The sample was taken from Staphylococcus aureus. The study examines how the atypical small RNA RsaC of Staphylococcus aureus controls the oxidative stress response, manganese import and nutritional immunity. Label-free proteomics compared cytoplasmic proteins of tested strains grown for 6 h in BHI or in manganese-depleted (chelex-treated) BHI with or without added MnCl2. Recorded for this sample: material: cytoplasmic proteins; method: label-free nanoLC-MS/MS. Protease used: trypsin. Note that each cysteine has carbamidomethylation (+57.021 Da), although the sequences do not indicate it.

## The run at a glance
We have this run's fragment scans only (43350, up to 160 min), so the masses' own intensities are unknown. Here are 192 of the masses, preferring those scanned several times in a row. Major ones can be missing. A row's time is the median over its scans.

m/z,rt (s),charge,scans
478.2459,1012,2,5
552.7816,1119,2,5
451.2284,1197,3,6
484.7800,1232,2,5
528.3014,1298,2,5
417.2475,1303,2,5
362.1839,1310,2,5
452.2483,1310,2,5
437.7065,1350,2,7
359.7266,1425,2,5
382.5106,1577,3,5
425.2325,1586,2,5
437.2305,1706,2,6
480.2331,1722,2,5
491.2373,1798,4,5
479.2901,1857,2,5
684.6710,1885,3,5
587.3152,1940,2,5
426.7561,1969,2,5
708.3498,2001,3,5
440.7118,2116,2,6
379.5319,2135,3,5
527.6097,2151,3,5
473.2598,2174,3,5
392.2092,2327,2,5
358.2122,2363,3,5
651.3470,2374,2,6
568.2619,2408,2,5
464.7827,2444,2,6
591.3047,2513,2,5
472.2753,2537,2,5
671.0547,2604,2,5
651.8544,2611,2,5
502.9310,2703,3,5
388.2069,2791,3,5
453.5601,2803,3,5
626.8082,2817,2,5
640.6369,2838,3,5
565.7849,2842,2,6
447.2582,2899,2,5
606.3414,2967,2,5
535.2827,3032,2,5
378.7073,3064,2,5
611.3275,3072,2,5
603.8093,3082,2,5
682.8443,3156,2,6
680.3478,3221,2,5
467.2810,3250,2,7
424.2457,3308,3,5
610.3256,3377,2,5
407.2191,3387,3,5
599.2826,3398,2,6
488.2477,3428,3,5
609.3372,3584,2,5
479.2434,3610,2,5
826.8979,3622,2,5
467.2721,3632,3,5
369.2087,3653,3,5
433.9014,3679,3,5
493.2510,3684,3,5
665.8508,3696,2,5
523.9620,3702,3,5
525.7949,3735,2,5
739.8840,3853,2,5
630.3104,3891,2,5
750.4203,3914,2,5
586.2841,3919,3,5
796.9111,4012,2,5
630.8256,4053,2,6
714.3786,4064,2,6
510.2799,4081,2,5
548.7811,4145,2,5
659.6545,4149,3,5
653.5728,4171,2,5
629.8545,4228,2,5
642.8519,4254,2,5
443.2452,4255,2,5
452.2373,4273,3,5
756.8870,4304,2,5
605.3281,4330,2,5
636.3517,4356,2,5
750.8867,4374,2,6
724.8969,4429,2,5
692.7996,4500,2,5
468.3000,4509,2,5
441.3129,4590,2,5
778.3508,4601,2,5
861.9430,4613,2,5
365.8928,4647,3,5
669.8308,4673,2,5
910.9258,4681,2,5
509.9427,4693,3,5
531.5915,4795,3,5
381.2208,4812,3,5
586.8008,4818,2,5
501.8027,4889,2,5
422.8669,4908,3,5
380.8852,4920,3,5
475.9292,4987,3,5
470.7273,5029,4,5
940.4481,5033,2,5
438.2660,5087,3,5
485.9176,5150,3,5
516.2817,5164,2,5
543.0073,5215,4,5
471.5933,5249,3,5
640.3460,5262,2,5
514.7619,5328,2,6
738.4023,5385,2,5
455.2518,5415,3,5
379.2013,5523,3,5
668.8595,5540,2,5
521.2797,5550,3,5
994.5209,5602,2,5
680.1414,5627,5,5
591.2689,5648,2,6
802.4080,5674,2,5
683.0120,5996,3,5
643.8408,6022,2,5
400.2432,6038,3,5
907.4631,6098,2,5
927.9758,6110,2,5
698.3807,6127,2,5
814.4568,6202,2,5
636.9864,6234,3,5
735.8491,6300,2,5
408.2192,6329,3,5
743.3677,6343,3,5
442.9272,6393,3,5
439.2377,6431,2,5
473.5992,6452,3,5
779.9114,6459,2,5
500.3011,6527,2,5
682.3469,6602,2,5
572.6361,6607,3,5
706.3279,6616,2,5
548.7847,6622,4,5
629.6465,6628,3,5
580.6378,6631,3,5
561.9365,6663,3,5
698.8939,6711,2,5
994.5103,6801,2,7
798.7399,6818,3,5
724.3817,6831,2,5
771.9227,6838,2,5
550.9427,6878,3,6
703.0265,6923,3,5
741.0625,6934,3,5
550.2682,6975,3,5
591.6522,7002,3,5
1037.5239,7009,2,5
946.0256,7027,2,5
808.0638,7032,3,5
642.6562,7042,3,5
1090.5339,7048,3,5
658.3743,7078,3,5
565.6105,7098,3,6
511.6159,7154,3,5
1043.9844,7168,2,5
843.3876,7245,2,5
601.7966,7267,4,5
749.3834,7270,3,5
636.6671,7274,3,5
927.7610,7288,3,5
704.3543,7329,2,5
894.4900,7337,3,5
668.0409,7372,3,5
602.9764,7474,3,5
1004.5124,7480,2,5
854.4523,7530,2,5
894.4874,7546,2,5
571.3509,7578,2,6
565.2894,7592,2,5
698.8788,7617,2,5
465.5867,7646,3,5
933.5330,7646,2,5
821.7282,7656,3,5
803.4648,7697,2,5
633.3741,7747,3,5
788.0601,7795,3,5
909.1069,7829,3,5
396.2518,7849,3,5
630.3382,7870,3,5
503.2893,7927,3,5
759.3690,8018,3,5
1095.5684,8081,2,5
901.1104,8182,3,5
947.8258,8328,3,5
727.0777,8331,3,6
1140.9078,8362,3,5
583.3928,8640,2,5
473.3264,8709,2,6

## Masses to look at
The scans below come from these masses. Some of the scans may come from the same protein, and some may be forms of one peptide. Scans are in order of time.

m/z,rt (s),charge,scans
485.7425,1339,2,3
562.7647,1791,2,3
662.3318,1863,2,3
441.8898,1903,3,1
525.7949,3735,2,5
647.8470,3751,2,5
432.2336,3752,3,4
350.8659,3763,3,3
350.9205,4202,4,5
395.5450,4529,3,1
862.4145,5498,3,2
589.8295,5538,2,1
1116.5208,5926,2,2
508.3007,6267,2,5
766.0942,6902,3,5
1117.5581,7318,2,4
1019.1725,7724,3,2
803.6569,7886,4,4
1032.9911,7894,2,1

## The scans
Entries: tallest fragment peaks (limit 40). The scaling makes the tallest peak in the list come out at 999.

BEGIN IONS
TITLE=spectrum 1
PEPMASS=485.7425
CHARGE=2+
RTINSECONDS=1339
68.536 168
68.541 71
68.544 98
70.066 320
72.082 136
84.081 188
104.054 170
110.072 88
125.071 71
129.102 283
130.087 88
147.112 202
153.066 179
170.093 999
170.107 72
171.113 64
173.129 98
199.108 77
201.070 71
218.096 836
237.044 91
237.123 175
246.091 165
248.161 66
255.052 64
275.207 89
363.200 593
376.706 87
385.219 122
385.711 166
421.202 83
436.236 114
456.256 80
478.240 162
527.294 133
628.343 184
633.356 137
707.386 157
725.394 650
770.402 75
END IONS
Call: NMPTAAHTK
Assignment confidence: near certain
Alternatives: none close
Protein: Putative pyridoxal phosphate-dependent acyltransferase (SAV0550, P60121)
Peak identities: {"y(1)": 147.112, "y(2)": 248.161, "y(3)": 385.219, "y(4)": 456.256, "y(5)": 527.294, "y(6)": 628.343, "y(7)": 725.394, "y(7)++": 363.200, "b(2)": 246.091, "y(1)-H2O": 129.102, "y(1)-NH3": 130.087, "y(7)-H2O": 707.386, "a(2)": 218.096, "internal PT-CO": 171.113, "internal PT": 199.108, "internal PTAAH": 478.240, "imm. P": 70.066, "imm. K-NH3": 84.081, "imm. M": 104.054, "imm. H": 110.072}

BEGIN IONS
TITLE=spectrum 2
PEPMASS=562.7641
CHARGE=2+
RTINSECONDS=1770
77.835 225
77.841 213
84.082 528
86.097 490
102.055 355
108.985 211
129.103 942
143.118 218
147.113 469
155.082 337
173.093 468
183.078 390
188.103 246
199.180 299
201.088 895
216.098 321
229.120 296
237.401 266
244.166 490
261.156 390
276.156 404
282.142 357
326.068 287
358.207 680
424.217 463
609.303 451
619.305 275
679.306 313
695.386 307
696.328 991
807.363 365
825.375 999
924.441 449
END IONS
Call: EAVESGQYNK
Assignment confidence: near certain
Alternatives: none close
Protein: Putative pyridoxal phosphate-dependent acyltransferase (SAV0550, P60121)
Peak identities: {"y(1)": 147.113, "y(2)": 261.156, "y(3)": 424.217, "y(5)": 609.303, "y(6)": 696.328, "y(7)": 825.375, "y(8)": 924.441, "b(2)": 201.088, "y(1)-H2O": 129.103, "y(6)-NH3": 679.306, "y(7)-H2O": 807.363, "b(2)-H2O": 183.078, "b(3)-H2O": 282.142, "a(1)": 102.055, "a(2)": 173.093, "internal VE": 229.120, "imm. K-NH3": 84.082}

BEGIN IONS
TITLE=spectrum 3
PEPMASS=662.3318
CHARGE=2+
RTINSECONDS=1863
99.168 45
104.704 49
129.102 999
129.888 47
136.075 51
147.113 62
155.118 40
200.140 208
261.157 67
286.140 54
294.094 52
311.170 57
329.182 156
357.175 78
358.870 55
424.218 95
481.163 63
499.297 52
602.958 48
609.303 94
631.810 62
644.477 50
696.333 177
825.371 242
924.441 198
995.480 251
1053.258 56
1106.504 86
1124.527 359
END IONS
Against scan 2, this peptide measures about 199.14 Da heavier. The peaks in common include scan 2's y(1), y(2), y(3), y(5), y(6), y(7) and y(8).
Call: AKEAVESGQYNK
Assignment confidence: near certain
Alternatives: none close
Protein: Putative pyridoxal phosphate-dependent acyltransferase (SAV0550, P60121)
Peak identities: {"y(1)": 147.113, "y(2)": 261.157, "y(3)": 424.218, "y(5)": 609.303, "y(6)": 696.333, "y(7)": 825.371, "y(8)": 924.441, "y(9)": 995.480, "y(10)": 1124.527, "b(2)": 200.140, "b(3)": 329.182, "y(1)-H2O": 129.102, "y(10)-H2O": 1106.504, "b(3)-H2O": 311.170, "imm. Y": 136.075}

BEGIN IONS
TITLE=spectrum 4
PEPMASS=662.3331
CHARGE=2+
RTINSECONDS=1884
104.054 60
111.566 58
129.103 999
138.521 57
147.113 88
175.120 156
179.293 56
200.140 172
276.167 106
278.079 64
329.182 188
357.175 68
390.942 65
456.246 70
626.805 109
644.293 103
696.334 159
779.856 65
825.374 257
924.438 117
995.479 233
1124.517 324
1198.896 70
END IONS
The same precursor as scan 3 and at about the same time. Shared peaks include that scan's b(2), b(3), y(1), y(6), y(7), y(8), y(9) and y(10).
Call: AKEAVESGQYNK
Assignment confidence: near certain
Alternatives: none close
Protein: Putative pyridoxal phosphate-dependent acyltransferase (SAV0550, P60121)
Peak identities: {"y(1)": 147.113, "y(6)": 696.334, "y(7)": 825.374, "y(8)": 924.438, "y(9)": 995.479, "y(10)": 1124.517, "y(11)++": 626.805, "b(2)": 200.140, "b(3)": 329.182, "y(1)-H2O": 129.103}

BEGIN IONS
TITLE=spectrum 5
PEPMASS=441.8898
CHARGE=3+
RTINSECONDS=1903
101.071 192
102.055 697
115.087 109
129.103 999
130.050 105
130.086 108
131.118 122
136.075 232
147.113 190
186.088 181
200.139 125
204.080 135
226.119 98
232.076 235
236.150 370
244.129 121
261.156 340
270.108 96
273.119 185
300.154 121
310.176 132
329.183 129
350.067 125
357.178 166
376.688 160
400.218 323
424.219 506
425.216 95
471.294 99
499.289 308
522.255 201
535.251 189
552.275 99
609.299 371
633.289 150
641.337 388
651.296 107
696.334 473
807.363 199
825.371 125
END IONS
Same neutral mass as scan 3, at another charge. Shared peaks include that scan's b(2), b(3), y(1), y(2), y(3), y(5), y(6) and y(7).
Call: AKEAVESGQYNK
Assignment confidence: near certain
Alternatives: none close
Protein: Putative pyridoxal phosphate-dependent acyltransferase (SAV0550, P60121)
Peak identities: {"y(1)": 147.113, "y(2)": 261.156, "y(3)": 424.219, "y(4)": 552.275, "y(5)": 609.299, "y(6)": 696.334, "y(7)": 825.371, "b(2)": 200.139, "b(3)": 329.183, "b(4)": 400.218, "b(5)": 499.289, "y(1)-H2O": 129.103, "y(1)-NH3": 130.086, "y(2)-NH3": 244.129, "y(4)-NH3": 535.251, "y(7)-H2O": 807.363, "a(5)": 471.294, "internal GQ": 186.088, "internal SGQ": 273.119, "internal EAV": 300.154, "imm. Q": 101.071, "imm. E": 102.055, "imm. Y": 136.075}

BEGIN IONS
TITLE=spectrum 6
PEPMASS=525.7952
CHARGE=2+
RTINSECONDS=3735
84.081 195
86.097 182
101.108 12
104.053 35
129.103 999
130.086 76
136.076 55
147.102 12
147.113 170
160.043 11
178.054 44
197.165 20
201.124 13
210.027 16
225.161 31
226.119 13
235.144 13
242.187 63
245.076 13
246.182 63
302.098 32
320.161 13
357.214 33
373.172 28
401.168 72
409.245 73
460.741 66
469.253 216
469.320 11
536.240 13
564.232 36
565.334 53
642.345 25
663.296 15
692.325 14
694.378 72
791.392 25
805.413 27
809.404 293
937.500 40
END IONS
Call: LKDEGVYVK
Assignment confidence: near certain
Alternatives: none close
Protein: Putative pyridoxal phosphate-dependent acyltransferase (SAV0550, P60121)
Peak identities: {"y(1)": 147.113, "y(2)": 246.182, "y(3)": 409.245, "y(5)": 565.334, "y(6)": 694.378, "y(7)": 809.404, "y(8)": 937.500, "y(8)++": 469.253, "b(2)": 242.187, "b(3)": 357.214, "b(6)": 642.345, "b(7)": 805.413, "y(1)-H2O": 129.103, "y(1)-NH3": 130.086, "y(7)-H2O": 791.392, "y(8)-NH3++": 460.741, "b(2)-NH3": 225.161, "internal DE": 245.076, "internal DEG": 302.098, "internal GVY": 320.161, "internal KDE": 373.172, "internal DEGV": 401.168, "imm. K-NH3": 84.081, "imm. L/I": 86.097, "imm. K": 101.108, "imm. Y": 136.076}

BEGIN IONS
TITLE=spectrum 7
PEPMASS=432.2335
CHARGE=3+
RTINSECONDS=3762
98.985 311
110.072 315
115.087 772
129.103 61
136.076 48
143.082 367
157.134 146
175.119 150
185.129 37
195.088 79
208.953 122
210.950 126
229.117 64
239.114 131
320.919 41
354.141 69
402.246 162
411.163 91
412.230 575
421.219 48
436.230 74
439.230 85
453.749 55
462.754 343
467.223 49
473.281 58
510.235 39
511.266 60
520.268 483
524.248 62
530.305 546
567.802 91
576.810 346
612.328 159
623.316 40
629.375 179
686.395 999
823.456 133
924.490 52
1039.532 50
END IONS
Call: AAIDTHGVGAGAVR
Assignment confidence: near certain
Alternatives: none close
Protein: Putative pyridoxal phosphate-dependent acyltransferase (SAV0550, P60121)
Peak identities: {"y(1)": 175.119, "y(4)": 402.246, "y(5)": 473.281, "y(6)": 530.305, "y(7)": 629.375, "y(8)": 686.395, "y(9)": 823.456, "y(9)++": 412.230, "y(10)++": 462.754, "y(11)": 1039.532, "y(11)++": 520.268, "y(12)++": 576.810, "y(13)++": 612.328, "b(2)": 143.082, "y(10)-H2O++": 453.749, "y(12)-H2O++": 567.802, "a(2)": 115.087, "internal AI-CO": 157.134, "internal AI": 185.129, "internal HG": 195.088, "internal ID": 229.117, "internal TH": 239.114, "internal DTH": 354.141, "internal DTHG": 411.163, "internal IDTH": 467.223, "imm. H": 110.072}

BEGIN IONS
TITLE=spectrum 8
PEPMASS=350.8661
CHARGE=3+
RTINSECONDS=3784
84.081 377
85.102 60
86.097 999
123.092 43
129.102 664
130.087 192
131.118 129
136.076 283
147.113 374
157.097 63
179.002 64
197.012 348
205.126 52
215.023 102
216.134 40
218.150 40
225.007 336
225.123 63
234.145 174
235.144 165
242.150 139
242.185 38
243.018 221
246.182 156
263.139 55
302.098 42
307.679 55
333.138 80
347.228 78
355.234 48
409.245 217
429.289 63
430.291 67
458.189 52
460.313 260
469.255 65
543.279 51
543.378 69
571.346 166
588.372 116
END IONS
Same neutral mass as scan 6, at another charge. Shared peaks include that scan's b(2), y(1), y(2), y(3) and y(8)++.
Call: LKDEGVYVK
Assignment confidence: near certain
Alternatives: none close
Protein: Putative pyridoxal phosphate-dependent acyltransferase (SAV0550, P60121)
Peak identities: {"y(1)": 147.113, "y(2)": 246.182, "y(3)": 409.245, "y(3)++": 205.126, "y(8)++": 469.255, "b(2)": 242.185, "b(5)": 543.279, "y(1)-H2O": 129.102, "y(1)-NH3": 130.087, "b(5)-H2O++": 263.139, "internal DEG": 302.098, "imm. K-NH3": 84.081, "imm. L/I": 86.097, "imm. Y": 136.076}

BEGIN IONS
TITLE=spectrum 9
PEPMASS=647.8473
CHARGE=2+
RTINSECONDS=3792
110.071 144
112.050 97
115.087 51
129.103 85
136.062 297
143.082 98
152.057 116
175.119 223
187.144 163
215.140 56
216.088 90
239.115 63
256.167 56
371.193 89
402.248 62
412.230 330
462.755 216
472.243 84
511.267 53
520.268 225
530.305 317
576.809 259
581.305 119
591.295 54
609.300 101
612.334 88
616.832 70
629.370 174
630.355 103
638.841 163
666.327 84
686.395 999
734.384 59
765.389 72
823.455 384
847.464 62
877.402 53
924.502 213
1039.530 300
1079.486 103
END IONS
Same neutral mass as scan 7, at another charge. Recurring here: scan 7's y(8), y(9), y(9)++, y(10)++, y(11), y(11)++, y(12)++ and y(13)++.
Call: AAIDTHGVGAGAVR
Assignment confidence: near certain
Alternatives: none close
Protein: Putative pyridoxal phosphate-dependent acyltransferase (SAV0550, P60121)
Peak identities: {"y(1)": 175.119, "y(4)": 402.248, "y(6)": 530.305, "y(7)": 629.370, "y(8)": 686.395, "y(9)": 823.455, "y(9)++": 412.230, "y(10)": 924.502, "y(10)++": 462.755, "y(11)": 1039.530, "y(11)++": 520.268, "y(12)++": 576.809, "y(13)++": 612.334, "b(2)": 143.082, "b(3)": 256.167, "b(4)": 371.193, "b(5)": 472.243, "b(6)": 609.300, "b(7)": 666.327, "b(8)": 765.389, "b(6)-H2O": 591.295, "a(2)": 115.087, "a(6)": 581.305, "precursor-H2O++": 638.841, "internal TH": 239.115, "imm. H": 110.071}

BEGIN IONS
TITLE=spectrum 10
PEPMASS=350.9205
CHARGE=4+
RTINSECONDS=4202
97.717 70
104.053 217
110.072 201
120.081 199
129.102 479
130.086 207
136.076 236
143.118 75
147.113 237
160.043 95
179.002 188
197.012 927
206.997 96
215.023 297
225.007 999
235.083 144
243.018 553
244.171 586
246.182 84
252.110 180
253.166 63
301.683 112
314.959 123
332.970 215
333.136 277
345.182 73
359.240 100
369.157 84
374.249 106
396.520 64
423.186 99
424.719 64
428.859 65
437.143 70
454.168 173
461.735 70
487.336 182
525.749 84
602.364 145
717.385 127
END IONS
Call: VNHSDMDDLRAK
Assignment confidence: near certain
Alternatives: none close
Protein: Putative pyridoxal phosphate-dependent acyltransferase (SAV0550, P60121)
Peak identities: {"y(1)": 147.113, "y(3)": 374.249, "y(4)": 487.336, "y(4)++": 244.171, "y(5)": 602.364, "y(5)++": 301.683, "y(6)": 717.385, "y(7)++": 424.719, "y(9)++": 525.749, "y(10)+++": 396.520, "y(1)-H2O": 129.102, "y(1)-NH3": 130.086, "internal NHSD": 454.168, "imm. M": 104.053, "imm. H": 110.072}

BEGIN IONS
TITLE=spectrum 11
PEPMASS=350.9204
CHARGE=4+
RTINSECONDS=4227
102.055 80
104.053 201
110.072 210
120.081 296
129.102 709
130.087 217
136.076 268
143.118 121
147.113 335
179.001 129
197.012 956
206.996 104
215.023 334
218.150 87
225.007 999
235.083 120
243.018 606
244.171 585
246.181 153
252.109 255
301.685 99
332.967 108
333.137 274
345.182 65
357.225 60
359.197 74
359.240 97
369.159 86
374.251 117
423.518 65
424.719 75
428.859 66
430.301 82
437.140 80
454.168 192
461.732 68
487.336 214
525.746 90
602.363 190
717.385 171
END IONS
The same precursor as scan 10 and at about the same time. The peaks in common include scan 10's y(3), y(4), y(4)++, y(5), y(5)++, y(6), y(7)++ and y(9)++.
Call: VNHSDMDDLRAK
Assignment confidence: near certain
Alternatives: none close
Protein: Putative pyridoxal phosphate-dependent acyltransferase (SAV0550, P60121)
Peak identities: {"y(1)": 147.113, "y(2)": 218.150, "y(3)": 374.251, "y(4)": 487.336, "y(4)++": 244.171, "y(5)": 602.363, "y(5)++": 301.685, "y(6)": 717.385, "y(6)++": 359.197, "y(7)++": 424.719, "y(9)++": 525.746, "y(1)-H2O": 129.102, "y(1)-NH3": 130.087, "y(3)-NH3": 357.225, "internal NHSD": 454.168, "imm. M": 104.053, "imm. H": 110.072}

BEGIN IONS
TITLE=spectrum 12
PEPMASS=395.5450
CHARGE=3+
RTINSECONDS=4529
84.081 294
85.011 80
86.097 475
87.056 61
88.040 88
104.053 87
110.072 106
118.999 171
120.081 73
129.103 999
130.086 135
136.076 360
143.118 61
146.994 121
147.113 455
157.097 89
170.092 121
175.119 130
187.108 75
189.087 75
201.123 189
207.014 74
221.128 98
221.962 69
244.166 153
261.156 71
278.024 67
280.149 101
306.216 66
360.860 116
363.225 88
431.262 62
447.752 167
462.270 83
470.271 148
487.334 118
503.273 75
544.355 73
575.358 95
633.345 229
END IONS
Call: NMDVTHAIKR
Assignment confidence: very likely
Alternatives: none close
Protein: Leukocidin-S subunit (lukS, P31716) (or a close relative)
Peak identities: {"y(1)": 175.119, "y(4)": 487.334, "y(6)++": 363.225, "y(8)++": 470.271, "a(1)": 87.056, "imm. K-NH3": 84.081, "imm. L/I": 86.097, "imm. D": 88.040, "imm. M": 104.053, "imm. H": 110.072}

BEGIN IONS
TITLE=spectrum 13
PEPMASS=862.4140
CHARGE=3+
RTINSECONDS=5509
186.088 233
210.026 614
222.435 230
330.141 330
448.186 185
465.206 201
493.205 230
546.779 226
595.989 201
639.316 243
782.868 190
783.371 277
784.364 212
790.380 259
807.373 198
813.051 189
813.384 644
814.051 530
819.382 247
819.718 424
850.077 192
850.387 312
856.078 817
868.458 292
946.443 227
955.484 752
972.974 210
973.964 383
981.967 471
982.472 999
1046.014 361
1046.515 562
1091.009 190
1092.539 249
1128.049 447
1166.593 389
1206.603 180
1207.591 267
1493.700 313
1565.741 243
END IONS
Call: no reliable match
Some peaks fit a peptide that may have been co-isolated: GSANYKANNVATDANHSYTSRVDK (3+, m/z 861.75): b(4) 330.141, b(5) 493.205, y(7) 868.458, y(8) 955.484, y(9) 1092.539, y(13) 1493.700

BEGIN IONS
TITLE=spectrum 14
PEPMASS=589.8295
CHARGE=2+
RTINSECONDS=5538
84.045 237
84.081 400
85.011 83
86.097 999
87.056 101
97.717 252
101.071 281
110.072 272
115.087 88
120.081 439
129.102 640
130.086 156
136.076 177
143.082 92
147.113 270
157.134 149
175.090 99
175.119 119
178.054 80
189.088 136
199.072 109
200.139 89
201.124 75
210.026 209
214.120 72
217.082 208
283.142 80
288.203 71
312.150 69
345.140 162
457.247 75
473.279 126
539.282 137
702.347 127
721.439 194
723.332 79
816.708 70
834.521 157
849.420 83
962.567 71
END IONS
Call: SEQLGTLFRK
Assignment confidence: very likely
Alternatives: none close
Protein: Siderophore biosynthesis protein (iucC_3, A0AB74Q519)
Peak identities: {"y(1)": 147.113, "y(6)": 721.439, "y(7)": 834.521, "b(2)": 217.082, "b(3)": 345.140, "y(1)-H2O": 129.102, "y(1)-NH3": 130.086, "y(8)-NH3++": 473.279, "b(2)-H2O": 199.072, "a(2)": 189.088, "imm. E-H2O": 84.045, "imm. K-NH3": 84.081, "imm. L/I": 86.097, "imm. Q": 101.071, "imm. F": 120.081}

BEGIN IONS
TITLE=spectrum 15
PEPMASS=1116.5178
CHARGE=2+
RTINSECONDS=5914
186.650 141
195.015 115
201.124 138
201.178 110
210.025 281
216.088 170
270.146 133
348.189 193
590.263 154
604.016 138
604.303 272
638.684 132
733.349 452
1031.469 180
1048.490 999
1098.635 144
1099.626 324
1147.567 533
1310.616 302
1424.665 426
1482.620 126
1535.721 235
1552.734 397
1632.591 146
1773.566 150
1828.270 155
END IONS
Call: SISYTQQNYVSEVEQQNSK
Assignment confidence: very likely
Alternatives: none close
Protein: Leukocidin-S subunit (lukS, P31716) (or a close relative)
Peak identities: {"y(3)": 348.189, "y(5)": 604.303, "y(6)": 733.349, "y(9)": 1048.490, "y(10)": 1147.567, "y(11)": 1310.616, "y(12)": 1424.665, "y(13)": 1552.734, "b(2)": 201.124, "y(9)-NH3": 1031.469, "y(13)-NH3": 1535.721, "b(3)-H2O": 270.146}

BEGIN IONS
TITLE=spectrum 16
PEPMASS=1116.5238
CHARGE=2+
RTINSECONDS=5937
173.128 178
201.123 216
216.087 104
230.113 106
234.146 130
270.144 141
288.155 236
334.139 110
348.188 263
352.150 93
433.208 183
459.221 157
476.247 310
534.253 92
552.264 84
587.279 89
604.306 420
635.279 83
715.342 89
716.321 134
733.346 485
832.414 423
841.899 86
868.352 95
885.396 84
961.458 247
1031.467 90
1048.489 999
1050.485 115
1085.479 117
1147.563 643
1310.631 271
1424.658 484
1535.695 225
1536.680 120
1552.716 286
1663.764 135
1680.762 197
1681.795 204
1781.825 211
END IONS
The same precursor as scan 15 and at about the same time. The peaks in common include that scan's y(3), y(5), y(6), y(9), y(10), y(11), y(12) and y(13).
Call: SISYTQQNYVSEVEQQNSK
Assignment confidence: near certain
Alternatives: none close
Protein: Leukocidin-S subunit (lukS, P31716) (or a close relative)
Peak identities: {"y(2)": 234.146, "y(3)": 348.188, "y(4)": 476.247, "y(5)": 604.306, "y(6)": 733.346, "y(7)": 832.414, "y(8)": 961.458, "y(9)": 1048.489, "y(10)": 1147.563, "y(11)": 1310.631, "y(12)": 1424.658, "y(13)": 1552.716, "y(14)": 1680.762, "y(15)": 1781.825, "b(2)": 201.123, "b(3)": 288.155, "b(5)": 552.264, "b(9)": 1085.479, "y(4)-NH3": 459.221, "y(5)-NH3": 587.279, "y(6)-H2O": 715.342, "y(6)-NH3": 716.321, "y(9)-NH3": 1031.467, "y(13)-NH3": 1535.695, "y(14)-NH3": 1663.764, "b(3)-H2O": 270.144, "b(4)-H2O": 433.208, "b(5)-H2O": 534.253, "a(2)": 173.128, "internal TQ": 230.113, "internal SYT-H2O": 334.139, "internal SYT": 352.150}

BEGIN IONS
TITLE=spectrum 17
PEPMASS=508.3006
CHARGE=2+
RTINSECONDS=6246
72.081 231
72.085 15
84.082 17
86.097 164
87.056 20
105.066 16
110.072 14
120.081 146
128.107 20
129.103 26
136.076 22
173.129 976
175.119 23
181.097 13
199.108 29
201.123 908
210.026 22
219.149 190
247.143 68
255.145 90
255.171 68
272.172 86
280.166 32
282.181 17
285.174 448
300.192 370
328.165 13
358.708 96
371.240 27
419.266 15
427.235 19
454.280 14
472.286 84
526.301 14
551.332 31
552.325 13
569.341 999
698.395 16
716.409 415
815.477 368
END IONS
Call: SIVFPTVPR
Assignment confidence: near certain
Alternatives: none close
Protein: Putative pyridoxal phosphate-dependent acyltransferase (SAV0550, P60121)
Peak identities: {"y(1)": 175.119, "y(2)": 272.172, "y(3)": 371.240, "y(4)": 472.286, "y(5)": 569.341, "y(5)++": 285.174, "y(6)": 716.409, "y(6)++": 358.708, "y(7)": 815.477, "b(2)": 201.123, "b(3)": 300.192, "y(2)-NH3": 255.145, "y(4)-H2O": 454.280, "y(5)-H2O": 551.332, "y(6)-H2O": 698.395, "b(3)-H2O": 282.181, "b(5)-H2O": 526.301, "a(2)": 173.129, "internal PT-H2O": 181.097, "internal PT": 199.108, "internal VF-CO": 219.149, "internal VF": 247.143, "imm. V": 72.081, "imm. L/I": 86.097, "imm. F": 120.081}

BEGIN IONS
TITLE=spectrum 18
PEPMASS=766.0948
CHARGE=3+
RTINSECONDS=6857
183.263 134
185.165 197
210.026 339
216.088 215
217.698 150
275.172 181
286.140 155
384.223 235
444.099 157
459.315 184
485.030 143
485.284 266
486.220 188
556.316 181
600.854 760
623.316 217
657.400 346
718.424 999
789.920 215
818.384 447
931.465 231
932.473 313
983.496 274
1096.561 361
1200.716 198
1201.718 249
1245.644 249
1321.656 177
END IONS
Call: none found

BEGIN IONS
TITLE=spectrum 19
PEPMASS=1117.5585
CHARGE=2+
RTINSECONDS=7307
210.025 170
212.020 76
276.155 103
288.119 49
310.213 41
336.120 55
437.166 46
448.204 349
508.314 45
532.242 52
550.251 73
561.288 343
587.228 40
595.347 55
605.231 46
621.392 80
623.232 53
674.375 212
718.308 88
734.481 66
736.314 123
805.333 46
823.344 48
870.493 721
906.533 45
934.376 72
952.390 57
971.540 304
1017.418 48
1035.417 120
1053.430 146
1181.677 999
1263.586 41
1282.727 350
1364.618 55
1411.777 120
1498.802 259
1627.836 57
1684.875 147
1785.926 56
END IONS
Call: LGYDTGESETPITPVIIGDEK
Assignment confidence: near certain
Alternatives: none close
Protein: Putative pyridoxal phosphate-dependent acyltransferase (SAV0550, P60121)
Peak identities: {"y(2)": 276.155, "y(4)": 448.204, "y(5)": 561.288, "y(6)": 674.375, "y(8)": 870.493, "y(9)": 971.540, "y(11)": 1181.677, "y(12)": 1282.727, "y(13)": 1411.777, "y(14)": 1498.802, "y(15)": 1627.836, "y(16)": 1684.875, "y(17)": 1785.926, "b(5)": 550.251, "b(7)": 736.314, "b(8)": 823.344, "b(9)": 952.390, "b(10)": 1053.430, "b(12)": 1263.586, "b(13)": 1364.618, "b(5)-H2O": 532.242, "b(7)-H2O": 718.308, "b(8)-H2O": 805.333, "b(9)-H2O": 934.376, "b(10)-H2O": 1035.417, "internal TGE": 288.119, "internal PVI": 310.213, "internal GYD": 336.120, "internal GYDT": 437.166, "internal PITPV": 508.314, "internal PVIIGD": 595.347}

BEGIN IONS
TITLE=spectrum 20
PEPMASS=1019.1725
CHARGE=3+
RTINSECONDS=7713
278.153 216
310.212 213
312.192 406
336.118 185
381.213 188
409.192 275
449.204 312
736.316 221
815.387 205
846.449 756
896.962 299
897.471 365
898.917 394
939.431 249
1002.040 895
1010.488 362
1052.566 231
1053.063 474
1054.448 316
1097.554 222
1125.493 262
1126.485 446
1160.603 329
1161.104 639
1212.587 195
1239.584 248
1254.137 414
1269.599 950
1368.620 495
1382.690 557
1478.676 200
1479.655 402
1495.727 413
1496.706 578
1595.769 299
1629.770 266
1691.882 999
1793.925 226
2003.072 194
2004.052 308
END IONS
Relative to scan 19, the neutral mass is about 821.39 Da heavier. Shared peaks include that scan's b(7). Shifted by that mass: that scan's y(2) to 1097.554 (y(9) here), y(4) to 1269.599 (y(11) here), y(5) to 1382.690 (y(12) here), y(8) to 1691.882 (y(15) here), y(11) to 2003.072 (y(18) here).
Call: LGYDTGESETPITPVIIGDEKTTQEFSK
Assignment confidence: very likely
Alternatives: none close
Protein: Putative pyridoxal phosphate-dependent acyltransferase (SAV0550, P60121)
Peak identities: {"y(3)": 381.213, "y(9)": 1097.554, "y(10)": 1212.587, "y(11)": 1269.599, "y(12)": 1382.690, "y(15)": 1691.882, "y(15)++": 846.449, "y(18)": 2003.072, "y(18)++": 1002.040, "y(19)++": 1052.566, "y(21)++": 1160.603, "b(4)": 449.204, "b(7)": 736.316, "internal PVI": 310.212, "internal TPI": 312.192, "internal GYD": 336.118, "y(19)++ 13C": 1053.063, "y(21)++ 13C": 1161.104}

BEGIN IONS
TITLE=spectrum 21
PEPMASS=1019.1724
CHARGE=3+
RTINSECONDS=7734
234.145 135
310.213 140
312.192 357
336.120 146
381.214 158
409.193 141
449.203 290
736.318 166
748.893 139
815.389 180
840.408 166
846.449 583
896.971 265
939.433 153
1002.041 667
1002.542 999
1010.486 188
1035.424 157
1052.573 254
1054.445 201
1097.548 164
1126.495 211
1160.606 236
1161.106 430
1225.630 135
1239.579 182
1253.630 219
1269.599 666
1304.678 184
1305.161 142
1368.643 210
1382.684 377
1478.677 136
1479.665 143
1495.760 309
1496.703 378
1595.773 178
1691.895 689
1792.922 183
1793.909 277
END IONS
Same precursor as scan 20 and at about the same time. Recurring here: that scan's y(9), y(11), y(12), y(15), y(15)++, y(18)++, y(19)++ and y(21)++.
Call: LGYDTGESETPITPVIIGDEKTTQEFSK
Assignment confidence: near certain
Alternatives: none close
Protein: Putative pyridoxal phosphate-dependent acyltransferase (SAV0550, P60121)
Peak identities: {"y(2)": 234.145, "y(3)": 381.214, "y(7)": 840.408, "y(9)": 1097.548, "y(11)": 1269.599, "y(12)": 1382.684, "y(13)": 1495.760, "y(15)": 1691.895, "y(15)++": 846.449, "y(16)": 1792.922, "y(16)++": 896.971, "y(18)++": 1002.041, "y(19)++": 1052.573, "y(21)++": 1160.606, "y(23)++": 1253.630, "b(4)": 449.203, "b(7)": 736.318, "b(10)-H2O": 1035.424, "internal PVI": 310.213, "internal TPI": 312.192, "internal GYD": 336.120, "y(18)++ 13C": 1002.542, "y(21)++ 13C": 1161.106}

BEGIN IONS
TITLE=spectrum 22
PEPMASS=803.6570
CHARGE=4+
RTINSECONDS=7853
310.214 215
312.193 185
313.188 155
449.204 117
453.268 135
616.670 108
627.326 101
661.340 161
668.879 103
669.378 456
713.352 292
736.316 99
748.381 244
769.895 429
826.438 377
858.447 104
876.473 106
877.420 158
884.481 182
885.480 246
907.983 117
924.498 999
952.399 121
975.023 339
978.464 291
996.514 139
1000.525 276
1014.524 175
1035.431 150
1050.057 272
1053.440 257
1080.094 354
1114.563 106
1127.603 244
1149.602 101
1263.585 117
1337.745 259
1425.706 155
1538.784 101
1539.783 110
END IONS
Relative to scan 20, the neutral mass is about 156.10 Da heavier. Recurring here: that scan's b(4) and b(7). Shifted by that mass, divided by the ion's charge: that scan's y(11) to 1425.706 (y(12) here), y(12) to 1538.784 (y(13) here), y(15)++ to 924.498 (y(16)++ here), y(18)++ to 1080.094 (y(19)++ here).
Call: LGYDTGESETPITPVIIGDEKTTQEFSKR
Assignment confidence: very likely
Alternatives: none close
Protein: Putative pyridoxal phosphate-dependent acyltransferase (SAV0550, P60121)
Peak identities: {"y(8)": 996.514, "y(10)++": 627.326, "y(12)": 1425.706, "y(12)++": 713.352, "y(13)": 1538.784, "y(13)++": 769.895, "y(14)++": 826.438, "y(16)++": 924.498, "y(16)+++": 616.670, "y(17)++": 975.023, "y(19)++": 1080.094, "b(4)": 449.204, "b(7)": 736.316, "b(9)": 952.399, "b(10)": 1053.440, "b(12)": 1263.585, "b(10)-H2O": 1035.431, "internal PVI": 310.214, "internal TPI": 312.193, "y(13) 13C": 1539.783}

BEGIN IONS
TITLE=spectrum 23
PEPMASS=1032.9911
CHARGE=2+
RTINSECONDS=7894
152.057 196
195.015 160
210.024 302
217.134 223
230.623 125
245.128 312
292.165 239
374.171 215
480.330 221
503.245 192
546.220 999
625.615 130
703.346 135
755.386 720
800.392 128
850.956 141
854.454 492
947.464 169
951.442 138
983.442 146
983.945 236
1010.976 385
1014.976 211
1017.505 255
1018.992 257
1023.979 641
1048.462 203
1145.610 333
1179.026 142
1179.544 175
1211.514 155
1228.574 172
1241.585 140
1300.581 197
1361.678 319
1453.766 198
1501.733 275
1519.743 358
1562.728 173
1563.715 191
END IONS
Call: unassigned

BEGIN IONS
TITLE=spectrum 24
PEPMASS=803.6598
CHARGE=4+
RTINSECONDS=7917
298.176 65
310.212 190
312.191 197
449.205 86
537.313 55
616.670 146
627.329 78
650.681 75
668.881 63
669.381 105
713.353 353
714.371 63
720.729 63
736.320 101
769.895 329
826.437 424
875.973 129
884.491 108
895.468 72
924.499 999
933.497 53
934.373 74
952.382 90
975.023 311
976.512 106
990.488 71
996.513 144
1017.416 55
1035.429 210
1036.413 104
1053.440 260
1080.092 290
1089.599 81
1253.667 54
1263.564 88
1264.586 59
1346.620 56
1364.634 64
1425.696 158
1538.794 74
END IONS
The same precursor as scan 22. The peaks in common include scan 22's y(12)++, y(13), y(13)++, y(14)++, y(16)++, y(16)+++, y(17)++ and y(19)++.
Call: LGYDTGESETPITPVIIGDEKTTQEFSKR
Assignment confidence: near certain
Alternatives: none close
Protein: Putative pyridoxal phosphate-dependent acyltransferase (SAV0550, P60121)
Peak identities: {"y(4)": 537.313, "y(7)": 895.468, "y(8)": 996.513, "y(10)++": 627.329, "y(12)": 1425.696, "y(12)++": 713.353, "y(13)": 1538.794, "y(13)++": 769.895, "y(14)++": 826.437, "y(15)++": 875.973, "y(16)++": 924.499, "y(16)+++": 616.670, "y(17)++": 975.023, "y(19)++": 1080.092, "b(4)": 449.205, "b(7)": 736.320, "b(9)": 952.382, "b(10)": 1053.440, "b(12)": 1263.564, "b(13)": 1364.634, "b(9)-H2O": 934.373, "b(10)-H2O": 1035.429, "b(13)-H2O": 1346.620, "internal TPV": 298.176, "internal PVI": 310.212, "internal TPI": 312.191}

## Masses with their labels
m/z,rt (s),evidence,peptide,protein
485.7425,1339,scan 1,NMPTAAHTK,SAV0550
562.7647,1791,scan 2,EAVESGQYNK,SAV0550
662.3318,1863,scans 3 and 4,AKEAVESGQYNK,SAV0550
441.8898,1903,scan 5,AKEAVESGQYNK,SAV0550
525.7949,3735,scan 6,LKDEGVYVK,SAV0550
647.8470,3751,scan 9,AAIDTHGVGAGAVR,SAV0550
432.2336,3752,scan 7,AAIDTHGVGAGAVR,SAV0550
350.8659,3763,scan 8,LKDEGVYVK,SAV0550
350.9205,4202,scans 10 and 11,VNHSDMDDLRAK,SAV0550
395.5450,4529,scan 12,NMDVTHAIKR,lukS (or a close relative)
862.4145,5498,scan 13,no label,-
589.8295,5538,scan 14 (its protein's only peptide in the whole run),SEQLGTLFRK,Siderophore biosynthesis protein (A0AB74Q519) (rests on one peptide)
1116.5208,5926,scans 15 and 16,SISYTQQNYVSEVEQQNSK,lukS (or a close relative)
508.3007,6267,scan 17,SIVFPTVPR,SAV0550
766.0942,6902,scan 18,no label,-
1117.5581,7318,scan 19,LGYDTGESETPITPVIIGDEK,SAV0550
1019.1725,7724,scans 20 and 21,LGYDTGESETPITPVIIGDEKTTQEFSK,SAV0550
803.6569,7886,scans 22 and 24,LGYDTGESETPITPVIIGDEKTTQEFSKR,SAV0550
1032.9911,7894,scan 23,no label,-

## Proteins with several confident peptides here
- Scans 1, 2, 3, 4, 5, 6, 7, 8, 9, 10, 11, 17, 19, 20, 21, 22 and 24: 10 peptides of Putative pyridoxal phosphate-dependent acyltransferase (SAV0550, P60121). These scans cover residues 66-79, 152-175, 314-360 and 367-375 of its 395 residues.
- Scans 12, 15 and 16: 2 peptides of Leukocidin-S subunit (lukS, P31716). These scans cover residues 165-183 and 264-273 of its 315 residues. Each could also come from a close relative.